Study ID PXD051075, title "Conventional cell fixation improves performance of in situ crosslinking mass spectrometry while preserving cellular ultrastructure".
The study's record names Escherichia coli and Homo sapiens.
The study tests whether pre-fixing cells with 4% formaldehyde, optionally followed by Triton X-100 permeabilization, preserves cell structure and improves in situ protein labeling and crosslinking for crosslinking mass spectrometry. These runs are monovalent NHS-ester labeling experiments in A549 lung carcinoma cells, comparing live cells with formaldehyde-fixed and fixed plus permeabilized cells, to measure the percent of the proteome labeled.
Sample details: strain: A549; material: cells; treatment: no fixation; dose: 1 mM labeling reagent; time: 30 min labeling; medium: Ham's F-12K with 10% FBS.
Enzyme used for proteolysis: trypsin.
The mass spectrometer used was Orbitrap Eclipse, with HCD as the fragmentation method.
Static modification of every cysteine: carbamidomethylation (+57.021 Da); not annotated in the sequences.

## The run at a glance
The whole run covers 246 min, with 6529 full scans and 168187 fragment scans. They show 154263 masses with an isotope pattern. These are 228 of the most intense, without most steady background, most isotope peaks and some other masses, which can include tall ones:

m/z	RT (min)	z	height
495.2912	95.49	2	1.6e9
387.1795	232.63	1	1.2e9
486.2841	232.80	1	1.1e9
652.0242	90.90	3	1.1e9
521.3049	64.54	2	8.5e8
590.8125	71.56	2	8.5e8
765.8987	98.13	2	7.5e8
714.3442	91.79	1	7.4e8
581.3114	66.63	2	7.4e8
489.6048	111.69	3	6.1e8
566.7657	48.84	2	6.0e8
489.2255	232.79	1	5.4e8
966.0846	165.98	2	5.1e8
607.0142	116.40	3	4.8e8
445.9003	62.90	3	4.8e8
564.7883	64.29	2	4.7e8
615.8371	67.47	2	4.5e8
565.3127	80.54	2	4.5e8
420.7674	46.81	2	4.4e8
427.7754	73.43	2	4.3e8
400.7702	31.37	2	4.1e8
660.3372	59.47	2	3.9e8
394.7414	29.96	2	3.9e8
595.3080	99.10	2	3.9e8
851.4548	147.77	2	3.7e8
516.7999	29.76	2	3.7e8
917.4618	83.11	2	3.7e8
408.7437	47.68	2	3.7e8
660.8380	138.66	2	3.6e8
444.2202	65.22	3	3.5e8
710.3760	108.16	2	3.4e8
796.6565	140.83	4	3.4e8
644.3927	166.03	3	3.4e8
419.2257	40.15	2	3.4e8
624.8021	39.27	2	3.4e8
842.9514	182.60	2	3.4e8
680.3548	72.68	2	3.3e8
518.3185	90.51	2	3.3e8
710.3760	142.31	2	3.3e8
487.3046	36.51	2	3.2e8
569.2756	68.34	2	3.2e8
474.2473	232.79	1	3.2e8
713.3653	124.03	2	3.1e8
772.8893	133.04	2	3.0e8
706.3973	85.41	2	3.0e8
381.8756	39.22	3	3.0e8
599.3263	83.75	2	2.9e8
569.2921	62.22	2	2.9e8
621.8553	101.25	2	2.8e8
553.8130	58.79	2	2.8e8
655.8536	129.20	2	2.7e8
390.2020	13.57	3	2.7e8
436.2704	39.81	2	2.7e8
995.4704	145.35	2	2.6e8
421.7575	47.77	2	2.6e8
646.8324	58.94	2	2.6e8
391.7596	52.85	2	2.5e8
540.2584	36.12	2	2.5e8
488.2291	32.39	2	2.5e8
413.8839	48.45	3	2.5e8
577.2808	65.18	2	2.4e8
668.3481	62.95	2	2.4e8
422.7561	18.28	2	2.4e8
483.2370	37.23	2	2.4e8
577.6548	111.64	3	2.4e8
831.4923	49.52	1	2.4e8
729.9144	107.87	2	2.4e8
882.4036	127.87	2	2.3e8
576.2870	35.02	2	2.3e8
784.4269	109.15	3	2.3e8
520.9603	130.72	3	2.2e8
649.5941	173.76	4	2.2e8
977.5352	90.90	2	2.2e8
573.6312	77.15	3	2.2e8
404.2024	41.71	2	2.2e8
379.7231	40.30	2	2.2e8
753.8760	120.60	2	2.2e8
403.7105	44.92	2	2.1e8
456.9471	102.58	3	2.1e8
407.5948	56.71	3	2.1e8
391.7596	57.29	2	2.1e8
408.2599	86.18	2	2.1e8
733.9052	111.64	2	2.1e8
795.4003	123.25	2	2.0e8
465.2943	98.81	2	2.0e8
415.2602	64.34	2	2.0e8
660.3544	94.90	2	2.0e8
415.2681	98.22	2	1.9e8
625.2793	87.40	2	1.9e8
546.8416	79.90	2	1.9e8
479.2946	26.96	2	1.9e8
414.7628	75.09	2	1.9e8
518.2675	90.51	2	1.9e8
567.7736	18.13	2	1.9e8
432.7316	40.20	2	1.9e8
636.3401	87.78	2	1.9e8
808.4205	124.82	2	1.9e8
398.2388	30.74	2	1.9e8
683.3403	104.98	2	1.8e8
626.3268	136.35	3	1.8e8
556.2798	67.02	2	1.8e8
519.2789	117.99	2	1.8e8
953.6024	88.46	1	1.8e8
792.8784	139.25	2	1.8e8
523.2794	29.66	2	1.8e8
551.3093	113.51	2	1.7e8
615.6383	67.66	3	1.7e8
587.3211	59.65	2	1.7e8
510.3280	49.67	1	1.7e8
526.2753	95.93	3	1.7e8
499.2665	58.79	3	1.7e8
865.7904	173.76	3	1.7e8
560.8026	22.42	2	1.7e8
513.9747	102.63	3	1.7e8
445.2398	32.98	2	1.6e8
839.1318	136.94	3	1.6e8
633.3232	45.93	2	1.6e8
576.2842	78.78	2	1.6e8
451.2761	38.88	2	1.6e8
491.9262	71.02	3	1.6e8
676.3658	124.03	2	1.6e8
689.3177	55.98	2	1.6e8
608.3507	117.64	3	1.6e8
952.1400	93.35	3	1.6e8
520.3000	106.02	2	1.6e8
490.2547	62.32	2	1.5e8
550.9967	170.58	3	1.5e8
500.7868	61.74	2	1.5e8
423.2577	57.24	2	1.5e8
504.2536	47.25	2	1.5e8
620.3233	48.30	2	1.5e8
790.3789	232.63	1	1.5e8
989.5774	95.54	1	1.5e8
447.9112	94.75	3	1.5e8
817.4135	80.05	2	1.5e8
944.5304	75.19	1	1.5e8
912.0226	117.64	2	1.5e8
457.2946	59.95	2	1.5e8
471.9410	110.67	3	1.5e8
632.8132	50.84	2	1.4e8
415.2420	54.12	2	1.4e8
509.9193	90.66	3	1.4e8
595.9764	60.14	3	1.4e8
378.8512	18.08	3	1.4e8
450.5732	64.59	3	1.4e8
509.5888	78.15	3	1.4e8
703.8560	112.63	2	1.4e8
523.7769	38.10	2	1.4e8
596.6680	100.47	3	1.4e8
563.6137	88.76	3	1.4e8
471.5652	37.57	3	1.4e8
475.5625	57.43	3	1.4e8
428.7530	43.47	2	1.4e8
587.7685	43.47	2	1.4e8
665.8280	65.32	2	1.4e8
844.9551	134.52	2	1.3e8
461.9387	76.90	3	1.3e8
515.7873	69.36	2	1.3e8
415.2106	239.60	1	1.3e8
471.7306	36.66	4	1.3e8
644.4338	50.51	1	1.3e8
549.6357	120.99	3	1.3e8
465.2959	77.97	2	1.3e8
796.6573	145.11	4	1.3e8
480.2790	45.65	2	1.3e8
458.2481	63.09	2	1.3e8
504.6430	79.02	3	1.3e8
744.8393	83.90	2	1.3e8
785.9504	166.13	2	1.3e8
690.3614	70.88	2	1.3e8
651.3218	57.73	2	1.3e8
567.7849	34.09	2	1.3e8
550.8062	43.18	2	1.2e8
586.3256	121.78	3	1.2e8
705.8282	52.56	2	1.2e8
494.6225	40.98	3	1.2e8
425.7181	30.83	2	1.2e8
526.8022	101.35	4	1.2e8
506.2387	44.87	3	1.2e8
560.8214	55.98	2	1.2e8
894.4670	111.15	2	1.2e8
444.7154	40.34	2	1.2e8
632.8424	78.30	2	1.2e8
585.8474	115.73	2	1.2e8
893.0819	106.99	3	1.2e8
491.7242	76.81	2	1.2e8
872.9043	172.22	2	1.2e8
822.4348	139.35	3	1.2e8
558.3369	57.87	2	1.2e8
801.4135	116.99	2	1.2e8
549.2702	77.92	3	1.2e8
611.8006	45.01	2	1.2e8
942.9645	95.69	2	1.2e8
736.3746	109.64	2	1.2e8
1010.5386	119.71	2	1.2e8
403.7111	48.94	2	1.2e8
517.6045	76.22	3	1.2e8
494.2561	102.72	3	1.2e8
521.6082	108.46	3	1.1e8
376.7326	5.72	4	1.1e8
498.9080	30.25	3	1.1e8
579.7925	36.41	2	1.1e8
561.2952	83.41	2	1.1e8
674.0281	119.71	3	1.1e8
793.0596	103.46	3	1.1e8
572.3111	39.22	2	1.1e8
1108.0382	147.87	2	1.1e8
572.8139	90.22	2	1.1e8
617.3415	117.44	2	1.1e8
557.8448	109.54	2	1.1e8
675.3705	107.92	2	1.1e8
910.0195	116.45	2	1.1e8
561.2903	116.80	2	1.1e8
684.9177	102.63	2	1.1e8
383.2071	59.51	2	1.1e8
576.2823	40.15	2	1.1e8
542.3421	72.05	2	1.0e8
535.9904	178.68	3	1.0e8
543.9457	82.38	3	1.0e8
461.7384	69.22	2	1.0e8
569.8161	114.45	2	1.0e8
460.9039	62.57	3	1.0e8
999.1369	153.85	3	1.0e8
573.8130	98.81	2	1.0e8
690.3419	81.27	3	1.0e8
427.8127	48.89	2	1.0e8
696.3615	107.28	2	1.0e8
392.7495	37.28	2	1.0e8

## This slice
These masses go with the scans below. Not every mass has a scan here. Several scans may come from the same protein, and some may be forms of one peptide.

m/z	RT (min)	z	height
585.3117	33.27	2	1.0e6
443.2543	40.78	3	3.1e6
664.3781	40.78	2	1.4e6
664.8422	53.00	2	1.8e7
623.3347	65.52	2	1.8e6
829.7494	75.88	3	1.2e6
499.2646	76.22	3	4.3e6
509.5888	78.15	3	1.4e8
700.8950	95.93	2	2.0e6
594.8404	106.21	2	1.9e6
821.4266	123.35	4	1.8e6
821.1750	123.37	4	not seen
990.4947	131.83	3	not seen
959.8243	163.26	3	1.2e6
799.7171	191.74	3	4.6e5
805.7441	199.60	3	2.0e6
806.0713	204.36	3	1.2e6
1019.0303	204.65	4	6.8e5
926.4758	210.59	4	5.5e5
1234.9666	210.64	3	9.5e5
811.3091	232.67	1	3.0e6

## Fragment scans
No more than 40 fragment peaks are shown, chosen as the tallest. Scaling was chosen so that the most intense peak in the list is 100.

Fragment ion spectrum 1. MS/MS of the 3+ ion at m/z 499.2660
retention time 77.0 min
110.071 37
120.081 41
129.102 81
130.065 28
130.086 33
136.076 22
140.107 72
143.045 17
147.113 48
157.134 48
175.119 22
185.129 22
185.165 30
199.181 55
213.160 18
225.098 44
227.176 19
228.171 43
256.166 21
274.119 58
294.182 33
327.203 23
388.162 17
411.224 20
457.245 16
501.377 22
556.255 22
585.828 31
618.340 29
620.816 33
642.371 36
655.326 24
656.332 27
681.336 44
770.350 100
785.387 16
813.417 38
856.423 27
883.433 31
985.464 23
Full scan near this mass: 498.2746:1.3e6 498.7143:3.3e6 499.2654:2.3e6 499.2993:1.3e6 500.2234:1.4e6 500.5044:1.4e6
Peak identities:
* 147.113 = y1
* 411.224 = y3
* 785.387 = y6
* 856.423 = y7
* 985.464 = y8
* 620.816 = y11²⁺
* 656.332 = y12²⁺
* 256.166 = b2
* 327.203 = b3
* 129.102 = y1-H2O
* 130.086 = y1-NH3
* 157.134 = a1
* 228.171 = a2
* 136.076 = Imm-Y
Match: K[Propionyl]AAALEAMKDYTK, fair; or [Propionyl]-KAAALEAMKDYTK, speculative
From: Stress-induced-phosphoprotein 1 (STIP1, P31948)

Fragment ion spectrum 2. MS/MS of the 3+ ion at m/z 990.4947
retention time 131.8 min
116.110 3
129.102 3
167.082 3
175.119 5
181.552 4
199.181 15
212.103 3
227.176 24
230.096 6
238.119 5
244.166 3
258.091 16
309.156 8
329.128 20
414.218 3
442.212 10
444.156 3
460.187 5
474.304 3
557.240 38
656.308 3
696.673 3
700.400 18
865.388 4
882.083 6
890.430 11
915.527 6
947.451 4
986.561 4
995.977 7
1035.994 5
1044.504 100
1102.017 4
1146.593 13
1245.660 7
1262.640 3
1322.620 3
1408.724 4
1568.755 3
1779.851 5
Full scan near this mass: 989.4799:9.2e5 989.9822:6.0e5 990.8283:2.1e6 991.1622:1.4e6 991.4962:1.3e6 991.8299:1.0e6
Peak identities:
* 175.119 = y1
* 474.304 = y4
* 700.400 = y6
* 915.527 = y8
* 986.561 = y9
* 1146.593 = y10
* 1245.660 = y11
* 1408.724 = y12
* 1568.755 = y13
* 1779.851 = y15
* 890.430 = y15²⁺
* 947.451 = y16²⁺
* 995.977 = y17²⁺
* 1044.504 = y18²⁺
* 1102.017 = y19²⁺
* 1322.620 = y23²⁺
* 882.083 = y23³⁺
* 227.176 = b2
* 1035.994 = y18-NH3²⁺
* 199.181 = a2
* 212.103 = internal-PN
* 230.096 = internal-PC-CO
* 258.091 = internal-PC
* 309.156 = internal-PPN
* 329.128 = internal-PCA
* 442.212 = internal-PCAL
* 460.187 = internal-CALD
* 557.240 = internal-PCALD
Match: LLVPCALDPPNPNCYVCASKPEVTVR, firm
From: SUMO-activating enzyme subunit 2 (UBA2, Q9UBT2)

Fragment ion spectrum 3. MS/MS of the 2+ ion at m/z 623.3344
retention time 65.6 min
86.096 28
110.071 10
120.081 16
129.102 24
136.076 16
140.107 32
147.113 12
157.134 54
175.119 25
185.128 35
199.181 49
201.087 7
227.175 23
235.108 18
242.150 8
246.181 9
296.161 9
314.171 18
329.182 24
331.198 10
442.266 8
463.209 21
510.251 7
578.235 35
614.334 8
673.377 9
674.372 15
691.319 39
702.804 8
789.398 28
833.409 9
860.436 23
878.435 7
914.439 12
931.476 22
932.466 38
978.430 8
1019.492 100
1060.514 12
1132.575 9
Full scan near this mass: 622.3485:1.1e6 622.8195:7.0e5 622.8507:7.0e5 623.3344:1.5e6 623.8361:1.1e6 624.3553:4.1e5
Peak identities:
* 175.119 = y1
* 463.209 = y3
* 578.235 = y4
* 691.319 = y5
* 932.466 = y7
* 1019.492 = y8
* 510.251 = y8²⁺
* 1132.575 = y9
* 227.175 = b2
* 199.181 = a2
* 614.334 = precursor-H2O²⁺
* 242.150 = internal-GK[Propionyl]
* 329.182 = internal-SGK[Propionyl]
* 442.266 = internal-LSGK[Propionyl]
* 86.096 = Imm-L/I
Match: ILSGK[Propionyl]IDQCR, good
From: SUMO-activating enzyme subunit 2 (UBA2, Q9UBT2)

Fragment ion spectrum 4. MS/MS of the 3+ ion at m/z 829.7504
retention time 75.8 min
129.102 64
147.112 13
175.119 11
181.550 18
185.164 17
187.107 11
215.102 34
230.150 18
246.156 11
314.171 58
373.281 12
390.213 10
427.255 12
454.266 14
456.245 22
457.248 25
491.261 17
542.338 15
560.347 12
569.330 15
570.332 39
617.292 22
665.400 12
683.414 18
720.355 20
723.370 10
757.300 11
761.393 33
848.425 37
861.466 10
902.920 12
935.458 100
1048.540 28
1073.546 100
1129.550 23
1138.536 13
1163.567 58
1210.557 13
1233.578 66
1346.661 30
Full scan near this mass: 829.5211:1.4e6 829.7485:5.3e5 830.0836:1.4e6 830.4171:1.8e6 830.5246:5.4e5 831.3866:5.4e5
Peak identities: nothing assigned
Match: unknown
A peptide near this m/z would explain some peaks: DVVICPDASLEDAKK (2+, m/z 830.42): y1 147.112, b2 215.102, b3 314.171, b4 427.255, y8 861.466, y10 1073.546, y11 1233.578, y12 1346.661

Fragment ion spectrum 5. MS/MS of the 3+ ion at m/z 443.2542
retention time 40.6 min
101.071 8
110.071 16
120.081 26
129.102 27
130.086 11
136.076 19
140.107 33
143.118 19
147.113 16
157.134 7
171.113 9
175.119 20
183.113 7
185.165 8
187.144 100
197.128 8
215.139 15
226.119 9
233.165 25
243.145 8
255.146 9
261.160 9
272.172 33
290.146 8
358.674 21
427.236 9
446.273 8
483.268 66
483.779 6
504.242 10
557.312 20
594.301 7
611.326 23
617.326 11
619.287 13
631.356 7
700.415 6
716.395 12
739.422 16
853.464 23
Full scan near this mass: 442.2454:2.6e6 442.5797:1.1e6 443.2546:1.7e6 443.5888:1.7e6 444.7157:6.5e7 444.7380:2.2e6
Peak identities:
* 175.119 = y1
* 272.172 = y2
* 483.268 = y4
* 611.326 = y5
* 739.422 = y6
* 853.464 = y7
* 427.236 = y7²⁺
* 483.779 = y8²⁺
* 557.312 = y9²⁺
* 215.139 = b2
* 255.146 = y2-NH3
* 594.301 = y5-NH3
* 197.128 = b2-H2O
* 187.144 = a2
* 226.119 = internal-QP
* 233.165 = internal-IF-CO
* 243.145 = internal-NK
* 261.160 = internal-IF
* 101.071 = Imm-Q
* 120.081 = Imm-F
Match: TIFLNKQPNPR, firm
From: SUMO-activating enzyme subunit 2 (UBA2, Q9UBT2)

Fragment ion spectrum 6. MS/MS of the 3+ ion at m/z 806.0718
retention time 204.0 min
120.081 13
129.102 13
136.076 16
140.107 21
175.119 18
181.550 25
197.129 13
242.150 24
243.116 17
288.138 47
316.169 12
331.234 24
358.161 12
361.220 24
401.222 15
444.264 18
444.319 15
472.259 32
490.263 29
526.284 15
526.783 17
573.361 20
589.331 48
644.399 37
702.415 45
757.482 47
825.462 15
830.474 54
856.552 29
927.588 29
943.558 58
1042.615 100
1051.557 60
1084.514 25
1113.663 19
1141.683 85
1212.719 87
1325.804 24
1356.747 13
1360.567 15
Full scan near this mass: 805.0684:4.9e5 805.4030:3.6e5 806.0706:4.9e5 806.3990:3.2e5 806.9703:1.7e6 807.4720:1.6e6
Peak identities:
* 175.119 = y1
* 361.220 = y3
* 490.263 = y4
* 589.331 = y5
* 702.415 = y6
* 830.474 = y7
* 943.558 = y8
* 1113.663 = y10
* 1356.747 = y13
* 358.161 = b3
* 1360.567 = b13
* 242.150 = internal-AGI
Match: ELDLSN[Deamidated]NCLGDAGILQLVESVR, tentative; or ELDLSNN[Deamidated]CLGDAGILQLVESVR, tentative
From: Ribonuclease inhibitor (RNH1, P13489)

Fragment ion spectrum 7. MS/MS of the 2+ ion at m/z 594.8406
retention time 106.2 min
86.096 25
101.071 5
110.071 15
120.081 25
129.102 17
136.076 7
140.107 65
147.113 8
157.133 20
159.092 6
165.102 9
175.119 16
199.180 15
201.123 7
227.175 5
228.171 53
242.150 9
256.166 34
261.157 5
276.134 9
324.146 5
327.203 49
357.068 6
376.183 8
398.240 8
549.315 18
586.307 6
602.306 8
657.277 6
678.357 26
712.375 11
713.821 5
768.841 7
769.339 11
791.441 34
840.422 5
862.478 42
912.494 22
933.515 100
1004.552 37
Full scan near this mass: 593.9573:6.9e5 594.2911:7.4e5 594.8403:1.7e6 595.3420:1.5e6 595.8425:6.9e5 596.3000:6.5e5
Peak identities:
* 175.119 = y1
* 549.315 = y4
* 678.357 = y5
* 791.441 = y6
* 862.478 = y7
* 933.515 = y8
* 1004.552 = y9
* 256.166 = b2
* 327.203 = b3
* 398.240 = b4
* 157.133 = a1
* 228.171 = a2
* 86.096 = Imm-L/I
* 120.081 = Imm-F
Match: K[Propionyl]AAALEFLNR, good
From: Stress-induced-phosphoprotein 1 (STIP1, P31948)

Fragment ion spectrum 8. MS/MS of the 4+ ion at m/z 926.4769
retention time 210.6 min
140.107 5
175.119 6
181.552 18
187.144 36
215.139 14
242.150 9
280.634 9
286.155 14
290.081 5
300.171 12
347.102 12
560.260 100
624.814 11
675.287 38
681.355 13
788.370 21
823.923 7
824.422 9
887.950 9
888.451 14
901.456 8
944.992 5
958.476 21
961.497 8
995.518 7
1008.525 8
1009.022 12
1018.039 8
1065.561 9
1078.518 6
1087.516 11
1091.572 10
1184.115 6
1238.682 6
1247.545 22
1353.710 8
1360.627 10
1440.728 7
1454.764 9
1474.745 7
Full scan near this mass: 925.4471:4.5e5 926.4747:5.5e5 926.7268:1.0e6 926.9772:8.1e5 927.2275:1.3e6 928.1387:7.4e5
Peak identities:
* 175.119 = y1
* 560.260 = y4
* 280.634 = y4²⁺
* 675.287 = y5
* 788.370 = y6
* 901.456 = y7
* 958.476 = y8
* 1087.516 = y9
* 1247.545 = y10
* 1360.627 = y11
* 215.139 = b2
* 187.144 = a2
* 242.150 = internal-LQ
* 290.081 = internal-CE
* 347.102 = internal-CEG
Match: TLPTLQELHLSDNLLGDAGLQLLCEGLLDPQCR, good
From: Ribonuclease inhibitor (RNH1, P13489)

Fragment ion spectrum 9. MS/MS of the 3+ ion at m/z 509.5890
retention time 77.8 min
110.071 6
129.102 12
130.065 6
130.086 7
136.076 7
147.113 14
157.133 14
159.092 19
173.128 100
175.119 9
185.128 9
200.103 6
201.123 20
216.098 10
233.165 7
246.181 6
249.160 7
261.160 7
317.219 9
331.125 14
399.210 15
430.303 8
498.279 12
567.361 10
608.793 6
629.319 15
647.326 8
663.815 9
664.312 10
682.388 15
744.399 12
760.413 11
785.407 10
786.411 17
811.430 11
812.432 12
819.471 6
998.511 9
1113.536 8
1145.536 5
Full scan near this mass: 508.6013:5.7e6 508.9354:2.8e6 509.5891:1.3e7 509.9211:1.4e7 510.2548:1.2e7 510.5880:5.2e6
Peak identities:
* 147.113 = y1
* 246.181 = y2
* 317.219 = y3
* 430.303 = y4
* 567.361 = y5
* 682.388 = y6
* 811.430 = y7
* 201.123 = b2
* 129.102 = y1-H2O
* 130.086 = y1-NH3
* 173.128 = a2
* 157.133 = internal-LA-CO
* 185.128 = internal-LA
* 216.098 = internal-TN
* 110.071 = Imm-H
* 159.092 = Imm-W
* 812.432 = y7 isotope
Match: SLTNNWEDHLAVK, firm
From: Putative heat shock protein HSP 90-alpha A5 (HSP90AA5P, Q58FG0)

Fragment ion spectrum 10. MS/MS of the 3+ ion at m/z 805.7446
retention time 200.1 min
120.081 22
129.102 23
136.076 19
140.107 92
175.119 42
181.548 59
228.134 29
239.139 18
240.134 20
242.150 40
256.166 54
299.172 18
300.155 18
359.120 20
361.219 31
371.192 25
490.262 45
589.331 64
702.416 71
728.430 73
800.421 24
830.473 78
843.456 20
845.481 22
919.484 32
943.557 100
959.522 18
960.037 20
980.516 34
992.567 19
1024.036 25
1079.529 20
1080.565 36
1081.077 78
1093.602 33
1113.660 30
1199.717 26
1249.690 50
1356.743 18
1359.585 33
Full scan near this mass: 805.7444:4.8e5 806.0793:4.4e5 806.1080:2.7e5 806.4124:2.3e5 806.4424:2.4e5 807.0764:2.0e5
Peak identities:
* 175.119 = y1
* 361.219 = y3
* 490.262 = y4
* 589.331 = y5
* 702.416 = y6
* 830.473 = y7
* 943.557 = y8
* 1113.660 = y10
* 1356.743 = y13
* 1359.585 = b13
* 242.150 = internal-AGI
Match: ELDLSNNCLGDAGILQLVESVR, good
From: Ribonuclease inhibitor (RNH1, P13489)

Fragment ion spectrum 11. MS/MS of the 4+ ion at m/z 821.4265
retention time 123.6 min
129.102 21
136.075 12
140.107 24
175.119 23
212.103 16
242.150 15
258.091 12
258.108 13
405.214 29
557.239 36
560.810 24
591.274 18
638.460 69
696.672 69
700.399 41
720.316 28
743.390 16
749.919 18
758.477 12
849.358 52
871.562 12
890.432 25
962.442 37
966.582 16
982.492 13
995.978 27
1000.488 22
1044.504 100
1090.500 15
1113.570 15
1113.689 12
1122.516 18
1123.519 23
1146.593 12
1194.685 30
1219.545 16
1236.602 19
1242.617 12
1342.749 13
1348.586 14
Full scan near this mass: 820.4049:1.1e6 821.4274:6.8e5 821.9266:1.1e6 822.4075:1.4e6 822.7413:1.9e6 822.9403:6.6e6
Peak identities:
* 175.119 = y1
* 700.399 = y6
* 1146.593 = y10
* 890.432 = y15²⁺
* 995.978 = y17²⁺
* 1044.504 = y18²⁺
* 696.672 = y18³⁺
* 638.460 = b5
* 966.582 = b8
* 1194.685 = b10
* 212.103 = internal-PN
* 258.091 = internal-PC
* 557.239 = internal-PCALD
* 136.075 = Imm-Y
Match: KK[Propionyl]LLVPCALDPPNPNCYVCASKPEVTVR via the M+1 peak, speculative; or K[Propionyl]KLLVPCALDPPNPNCYVCASKPEVTVR via the M+1 peak, speculative
From: SUMO-activating enzyme subunit 2 (UBA2, Q9UBT2), if the peptide is right

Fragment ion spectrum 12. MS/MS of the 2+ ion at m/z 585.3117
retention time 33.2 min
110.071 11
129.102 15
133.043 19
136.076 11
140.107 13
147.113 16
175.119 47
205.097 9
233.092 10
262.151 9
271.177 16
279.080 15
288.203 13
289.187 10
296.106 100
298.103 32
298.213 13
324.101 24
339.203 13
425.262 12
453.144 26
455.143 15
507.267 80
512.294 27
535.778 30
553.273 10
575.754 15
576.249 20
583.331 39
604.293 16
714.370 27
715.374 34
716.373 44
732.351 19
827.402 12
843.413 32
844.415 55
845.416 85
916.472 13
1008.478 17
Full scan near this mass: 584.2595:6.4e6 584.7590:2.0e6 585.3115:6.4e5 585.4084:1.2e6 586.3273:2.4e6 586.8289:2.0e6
Peak identities:
* 147.113 = y1
* 289.187 = y3
* 604.293 = y6
* 732.351 = y7
* 916.472 = y8
* 507.267 = y9²⁺
* 535.778 = y10²⁺
* 271.177 = y3-H2O
* 129.102 = a2
Match: VGPK[Propionyl]QAEDAAK, good
From: SUMO-activating enzyme subunit 2 (UBA2, Q9UBT2)

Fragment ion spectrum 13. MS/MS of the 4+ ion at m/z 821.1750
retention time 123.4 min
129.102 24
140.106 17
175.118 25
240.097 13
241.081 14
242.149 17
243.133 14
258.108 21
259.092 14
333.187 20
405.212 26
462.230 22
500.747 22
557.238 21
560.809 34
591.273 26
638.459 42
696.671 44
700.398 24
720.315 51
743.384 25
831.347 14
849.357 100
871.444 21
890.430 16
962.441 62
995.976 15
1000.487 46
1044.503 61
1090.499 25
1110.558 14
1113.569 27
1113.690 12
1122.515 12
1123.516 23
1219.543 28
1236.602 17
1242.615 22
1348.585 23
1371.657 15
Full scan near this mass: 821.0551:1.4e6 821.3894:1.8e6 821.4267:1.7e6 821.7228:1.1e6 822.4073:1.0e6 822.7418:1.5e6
Peak identities:
* 175.118 = y1
* 700.398 = y6
* 890.430 = y15²⁺
* 995.976 = y17²⁺
* 1044.503 = y18²⁺
* 696.671 = y18³⁺
* 638.459 = b5
* 557.238 = internal-PCALD
Match: K[Propionyl]KLLVPCALDPPNPNCYVCASKPEVTVR, speculative; or KK[Propionyl]LLVPCALDPPNPNCYVCASKPEVTVR, speculative
From: SUMO-activating enzyme subunit 2 (UBA2, Q9UBT2), if the peptide is right

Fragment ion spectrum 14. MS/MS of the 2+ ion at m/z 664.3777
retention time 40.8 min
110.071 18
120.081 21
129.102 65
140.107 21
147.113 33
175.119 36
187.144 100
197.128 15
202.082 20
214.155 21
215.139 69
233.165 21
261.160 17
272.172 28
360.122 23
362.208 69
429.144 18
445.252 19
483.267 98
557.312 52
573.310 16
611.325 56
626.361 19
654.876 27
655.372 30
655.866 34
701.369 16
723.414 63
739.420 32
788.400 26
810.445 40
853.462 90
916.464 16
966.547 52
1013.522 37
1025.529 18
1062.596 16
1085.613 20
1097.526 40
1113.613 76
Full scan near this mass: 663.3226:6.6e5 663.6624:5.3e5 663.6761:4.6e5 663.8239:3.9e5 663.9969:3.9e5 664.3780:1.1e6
Same neutral mass as scan 5, at another charge and at about the same time. The peaks in common include scan 5's b2, y1, y2, y4, y5, y6, y7 and y9²⁺.
Peak identities:
* 175.119 = y1
* 272.172 = y2
* 483.267 = y4
* 611.325 = y5
* 739.420 = y6
* 853.462 = y7
* 966.547 = y8
* 1113.613 = y9
* 557.312 = y9²⁺
* 215.139 = b2
* 362.208 = b3
* 197.128 = b2-H2O
* 187.144 = a2
* 655.372 = precursor-H2O²⁺
* 655.866 = precursor-NH3²⁺
* 233.165 = internal-IF-CO
* 261.160 = internal-IF
* 120.081 = Imm-F
Match: TIFLNKQPNPR, firm
From: SUMO-activating enzyme subunit 2 (UBA2, Q9UBT2)

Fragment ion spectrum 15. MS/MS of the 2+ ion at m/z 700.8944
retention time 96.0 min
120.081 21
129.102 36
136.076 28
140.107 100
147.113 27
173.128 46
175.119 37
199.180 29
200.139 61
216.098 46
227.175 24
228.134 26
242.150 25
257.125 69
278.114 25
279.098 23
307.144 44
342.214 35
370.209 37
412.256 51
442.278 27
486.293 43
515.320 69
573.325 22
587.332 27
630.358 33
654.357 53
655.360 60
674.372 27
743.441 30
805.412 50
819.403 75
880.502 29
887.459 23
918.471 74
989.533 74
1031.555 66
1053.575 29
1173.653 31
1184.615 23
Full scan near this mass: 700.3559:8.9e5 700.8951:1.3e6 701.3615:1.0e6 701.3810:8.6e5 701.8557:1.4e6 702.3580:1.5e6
Peak identities:
* 147.113 = y1
* 486.293 = y4
* 573.325 = y5
* 674.372 = y6
* 805.412 = y7
* 989.533 = y8
* 1173.653 = y9
* 587.332 = y9²⁺
* 228.134 = b2
* 412.256 = b3
* 129.102 = y1-H2O
* 200.139 = a2
Match: NLK[Propionyl]K[Propionyl]MTSPLEK, good
From: NAD-dependent malic enzyme, mitochondrial (ME2, P23368)

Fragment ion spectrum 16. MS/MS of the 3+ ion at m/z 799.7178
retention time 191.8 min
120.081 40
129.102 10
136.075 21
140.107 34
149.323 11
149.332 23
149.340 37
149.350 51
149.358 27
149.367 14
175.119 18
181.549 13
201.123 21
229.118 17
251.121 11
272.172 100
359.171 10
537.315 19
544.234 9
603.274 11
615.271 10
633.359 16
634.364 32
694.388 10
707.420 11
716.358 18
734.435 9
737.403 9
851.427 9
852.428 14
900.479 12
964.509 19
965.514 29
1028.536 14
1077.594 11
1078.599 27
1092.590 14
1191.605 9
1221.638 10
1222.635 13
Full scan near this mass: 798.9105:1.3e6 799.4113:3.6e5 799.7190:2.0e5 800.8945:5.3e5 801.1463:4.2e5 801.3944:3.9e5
Peak identities:
* 175.119 = y1
* 272.172 = y2
* 603.274 = y5
* 716.358 = y6
* 900.479 = y7
* 1028.536 = y8
* 1191.605 = y9
* 251.121 = a2
* 359.171 = internal-NPF
* 120.081 = Imm-F
* 136.075 = Imm-Y
Match: FMNPFNMPNLYQK[Propionyl]LESDPR, tentative
From: Stress-induced-phosphoprotein 1 (STIP1, P31948), if the peptide is right

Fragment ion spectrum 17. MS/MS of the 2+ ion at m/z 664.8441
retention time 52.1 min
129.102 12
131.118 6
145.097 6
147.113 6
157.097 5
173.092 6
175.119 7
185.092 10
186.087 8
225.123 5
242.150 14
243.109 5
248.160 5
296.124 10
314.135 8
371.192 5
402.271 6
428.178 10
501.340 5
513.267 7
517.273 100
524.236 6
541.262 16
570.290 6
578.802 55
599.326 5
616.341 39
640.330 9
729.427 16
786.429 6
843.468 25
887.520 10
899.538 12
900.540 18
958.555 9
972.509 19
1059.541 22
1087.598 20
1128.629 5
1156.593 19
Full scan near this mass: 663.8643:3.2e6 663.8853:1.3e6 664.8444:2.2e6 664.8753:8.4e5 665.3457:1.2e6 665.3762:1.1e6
Peak identities:
* 175.119 = y1
* 517.273 = y5
* 616.341 = y6
* 729.427 = y7
* 843.468 = y8
* 972.509 = y9
* 1059.541 = y10
* 1156.593 = y11
* 578.802 = y11²⁺
* 173.092 = b2
* 570.290 = y11-NH3²⁺
* 145.097 = a2
* 242.150 = a3
* 157.097 = internal-PS-CO
* 185.092 = internal-PS
* 296.124 = internal-PSE-H2O
* 314.135 = internal-PSE
* 371.192 = internal-VPSS
* 428.178 = internal-PSEN
* 541.262 = internal-PSENL
* 640.330 = internal-PSENLV
Match: ATPSENLVPSSAR, firm
From: Cleavage and polyadenylation specificity factor subunit 7 (CPSF7, Q8N684)

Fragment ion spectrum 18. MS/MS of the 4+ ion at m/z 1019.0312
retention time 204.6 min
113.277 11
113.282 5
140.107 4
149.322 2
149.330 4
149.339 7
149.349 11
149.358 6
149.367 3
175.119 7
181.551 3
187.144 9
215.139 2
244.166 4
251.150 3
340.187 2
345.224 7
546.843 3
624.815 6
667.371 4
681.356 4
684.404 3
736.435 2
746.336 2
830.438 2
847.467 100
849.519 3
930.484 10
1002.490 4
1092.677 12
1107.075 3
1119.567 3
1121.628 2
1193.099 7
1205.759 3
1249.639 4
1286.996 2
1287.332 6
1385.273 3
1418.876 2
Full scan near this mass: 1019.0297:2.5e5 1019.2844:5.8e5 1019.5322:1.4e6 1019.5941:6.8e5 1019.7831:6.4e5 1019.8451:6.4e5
Peak identities:
* 930.484 = y7
* 1107.075 = y19²⁺
* 1193.099 = y21²⁺
* 1249.639 = y22²⁺
* 1286.996 = y34³⁺
* 215.139 = b2
* 187.144 = a2
* 1287.332 = y34³⁺ isotope
Match: TLPTLQELHLSDNLLGDAGLQLLCEGLLDPQCRLEK, tentative
From: Ribonuclease inhibitor (RNH1, P13489), if the peptide is right

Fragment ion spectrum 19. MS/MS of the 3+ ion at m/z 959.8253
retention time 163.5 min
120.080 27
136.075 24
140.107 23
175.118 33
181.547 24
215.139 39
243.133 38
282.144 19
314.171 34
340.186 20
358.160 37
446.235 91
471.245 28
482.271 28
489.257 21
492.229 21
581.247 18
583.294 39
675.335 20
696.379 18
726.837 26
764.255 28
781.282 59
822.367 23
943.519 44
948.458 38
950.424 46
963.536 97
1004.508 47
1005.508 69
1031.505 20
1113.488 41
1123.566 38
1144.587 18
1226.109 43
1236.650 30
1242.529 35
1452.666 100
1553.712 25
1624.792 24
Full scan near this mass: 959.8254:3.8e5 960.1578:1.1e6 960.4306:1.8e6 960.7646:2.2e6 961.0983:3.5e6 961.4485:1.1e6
Peak identities:
* 175.118 = y1
* 446.235 = y4
* 583.294 = y5
* 696.379 = y6
* 963.536 = y9
* 482.271 = y9²⁺
* 1123.566 = y10
* 1236.650 = y11
* 1624.792 = y15
* 948.458 = y18²⁺
* 1226.109 = y23²⁺
* 243.133 = b2
* 314.171 = b3
* 215.139 = a2
Match: ELALGSNK[Propionyl]LGDVGMAELCPGLLHPSSR, speculative
From: Ribonuclease inhibitor (RNH1, P13489), if the peptide is right

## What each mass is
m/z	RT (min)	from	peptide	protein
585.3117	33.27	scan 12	VGPK[Propionyl]QAEDAAK	UBA2
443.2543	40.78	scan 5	TIFLNKQPNPR	UBA2
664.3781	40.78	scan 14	TIFLNKQPNPR	UBA2
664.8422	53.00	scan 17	ATPSENLVPSSAR	CPSF7
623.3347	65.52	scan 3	ILSGK[Propionyl]IDQCR	UBA2
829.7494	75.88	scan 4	not assigned	-
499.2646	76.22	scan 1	K[Propionyl]AAALEAMKDYTK (site uncertain)	STIP1
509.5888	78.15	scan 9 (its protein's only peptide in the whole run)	SLTNNWEDHLAVK	HSP90AA5P (rests on one peptide)
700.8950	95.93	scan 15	NLK[Propionyl]K[Propionyl]MTSPLEK	ME2
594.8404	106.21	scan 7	K[Propionyl]AAALEFLNR	STIP1
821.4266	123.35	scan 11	KK[Propionyl]LLVPCALDPPNPNCYVCASKPEVTVR via the M+1 peak (only a guess)	UBA2, if the peptide is right
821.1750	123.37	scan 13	K[Propionyl]KLLVPCALDPPNPNCYVCASKPEVTVR (only a guess)	UBA2, if the peptide is right
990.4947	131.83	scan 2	LLVPCALDPPNPNCYVCASKPEVTVR	UBA2
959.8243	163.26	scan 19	ELALGSNK[Propionyl]LGDVGMAELCPGLLHPSSR (only a guess)	RNH1, if the peptide is right
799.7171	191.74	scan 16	FMNPFNMPNLYQK[Propionyl]LESDPR (only a guess)	STIP1, if the peptide is right
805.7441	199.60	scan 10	ELDLSNNCLGDAGILQLVESVR	RNH1
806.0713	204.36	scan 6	ELDLSN[Deamidated]NCLGDAGILQLVESVR (site uncertain)	RNH1
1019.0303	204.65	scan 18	TLPTLQELHLSDNLLGDAGLQLLCEGLLDPQCRLEK (uncertain)	RNH1, if the peptide is right
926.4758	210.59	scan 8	TLPTLQELHLSDNLLGDAGLQLLCEGLLDPQCR	RNH1
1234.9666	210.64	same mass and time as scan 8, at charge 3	TLPTLQELHLSDNLLGDAGLQLLCEGLLDPQCR	RNH1
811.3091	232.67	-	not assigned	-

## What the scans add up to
- Scans 1 and 7: 2 peptides of Stress-induced-phosphoprotein 1 (STIP1, P31948). These scans cover residues 78-87 and 434-446 of its 543 residues. Scan 16 may belong here too.
- Scans 2, 3, 5, 12 and 14: 4 peptides of SUMO-activating enzyme subunit 2 (UBA2, Q9UBT2). These scans cover residues 405-425, 428-453 and 554-564 of its 640 residues. Scans 11 and 13 may belong here too.
- Scans 6, 8 and 10: 2 peptides of Ribonuclease inhibitor (RNH1, P13489). These scans cover residues 111-143 and 402-423 of its 461 residues. Scans 18 and 19 may belong here too.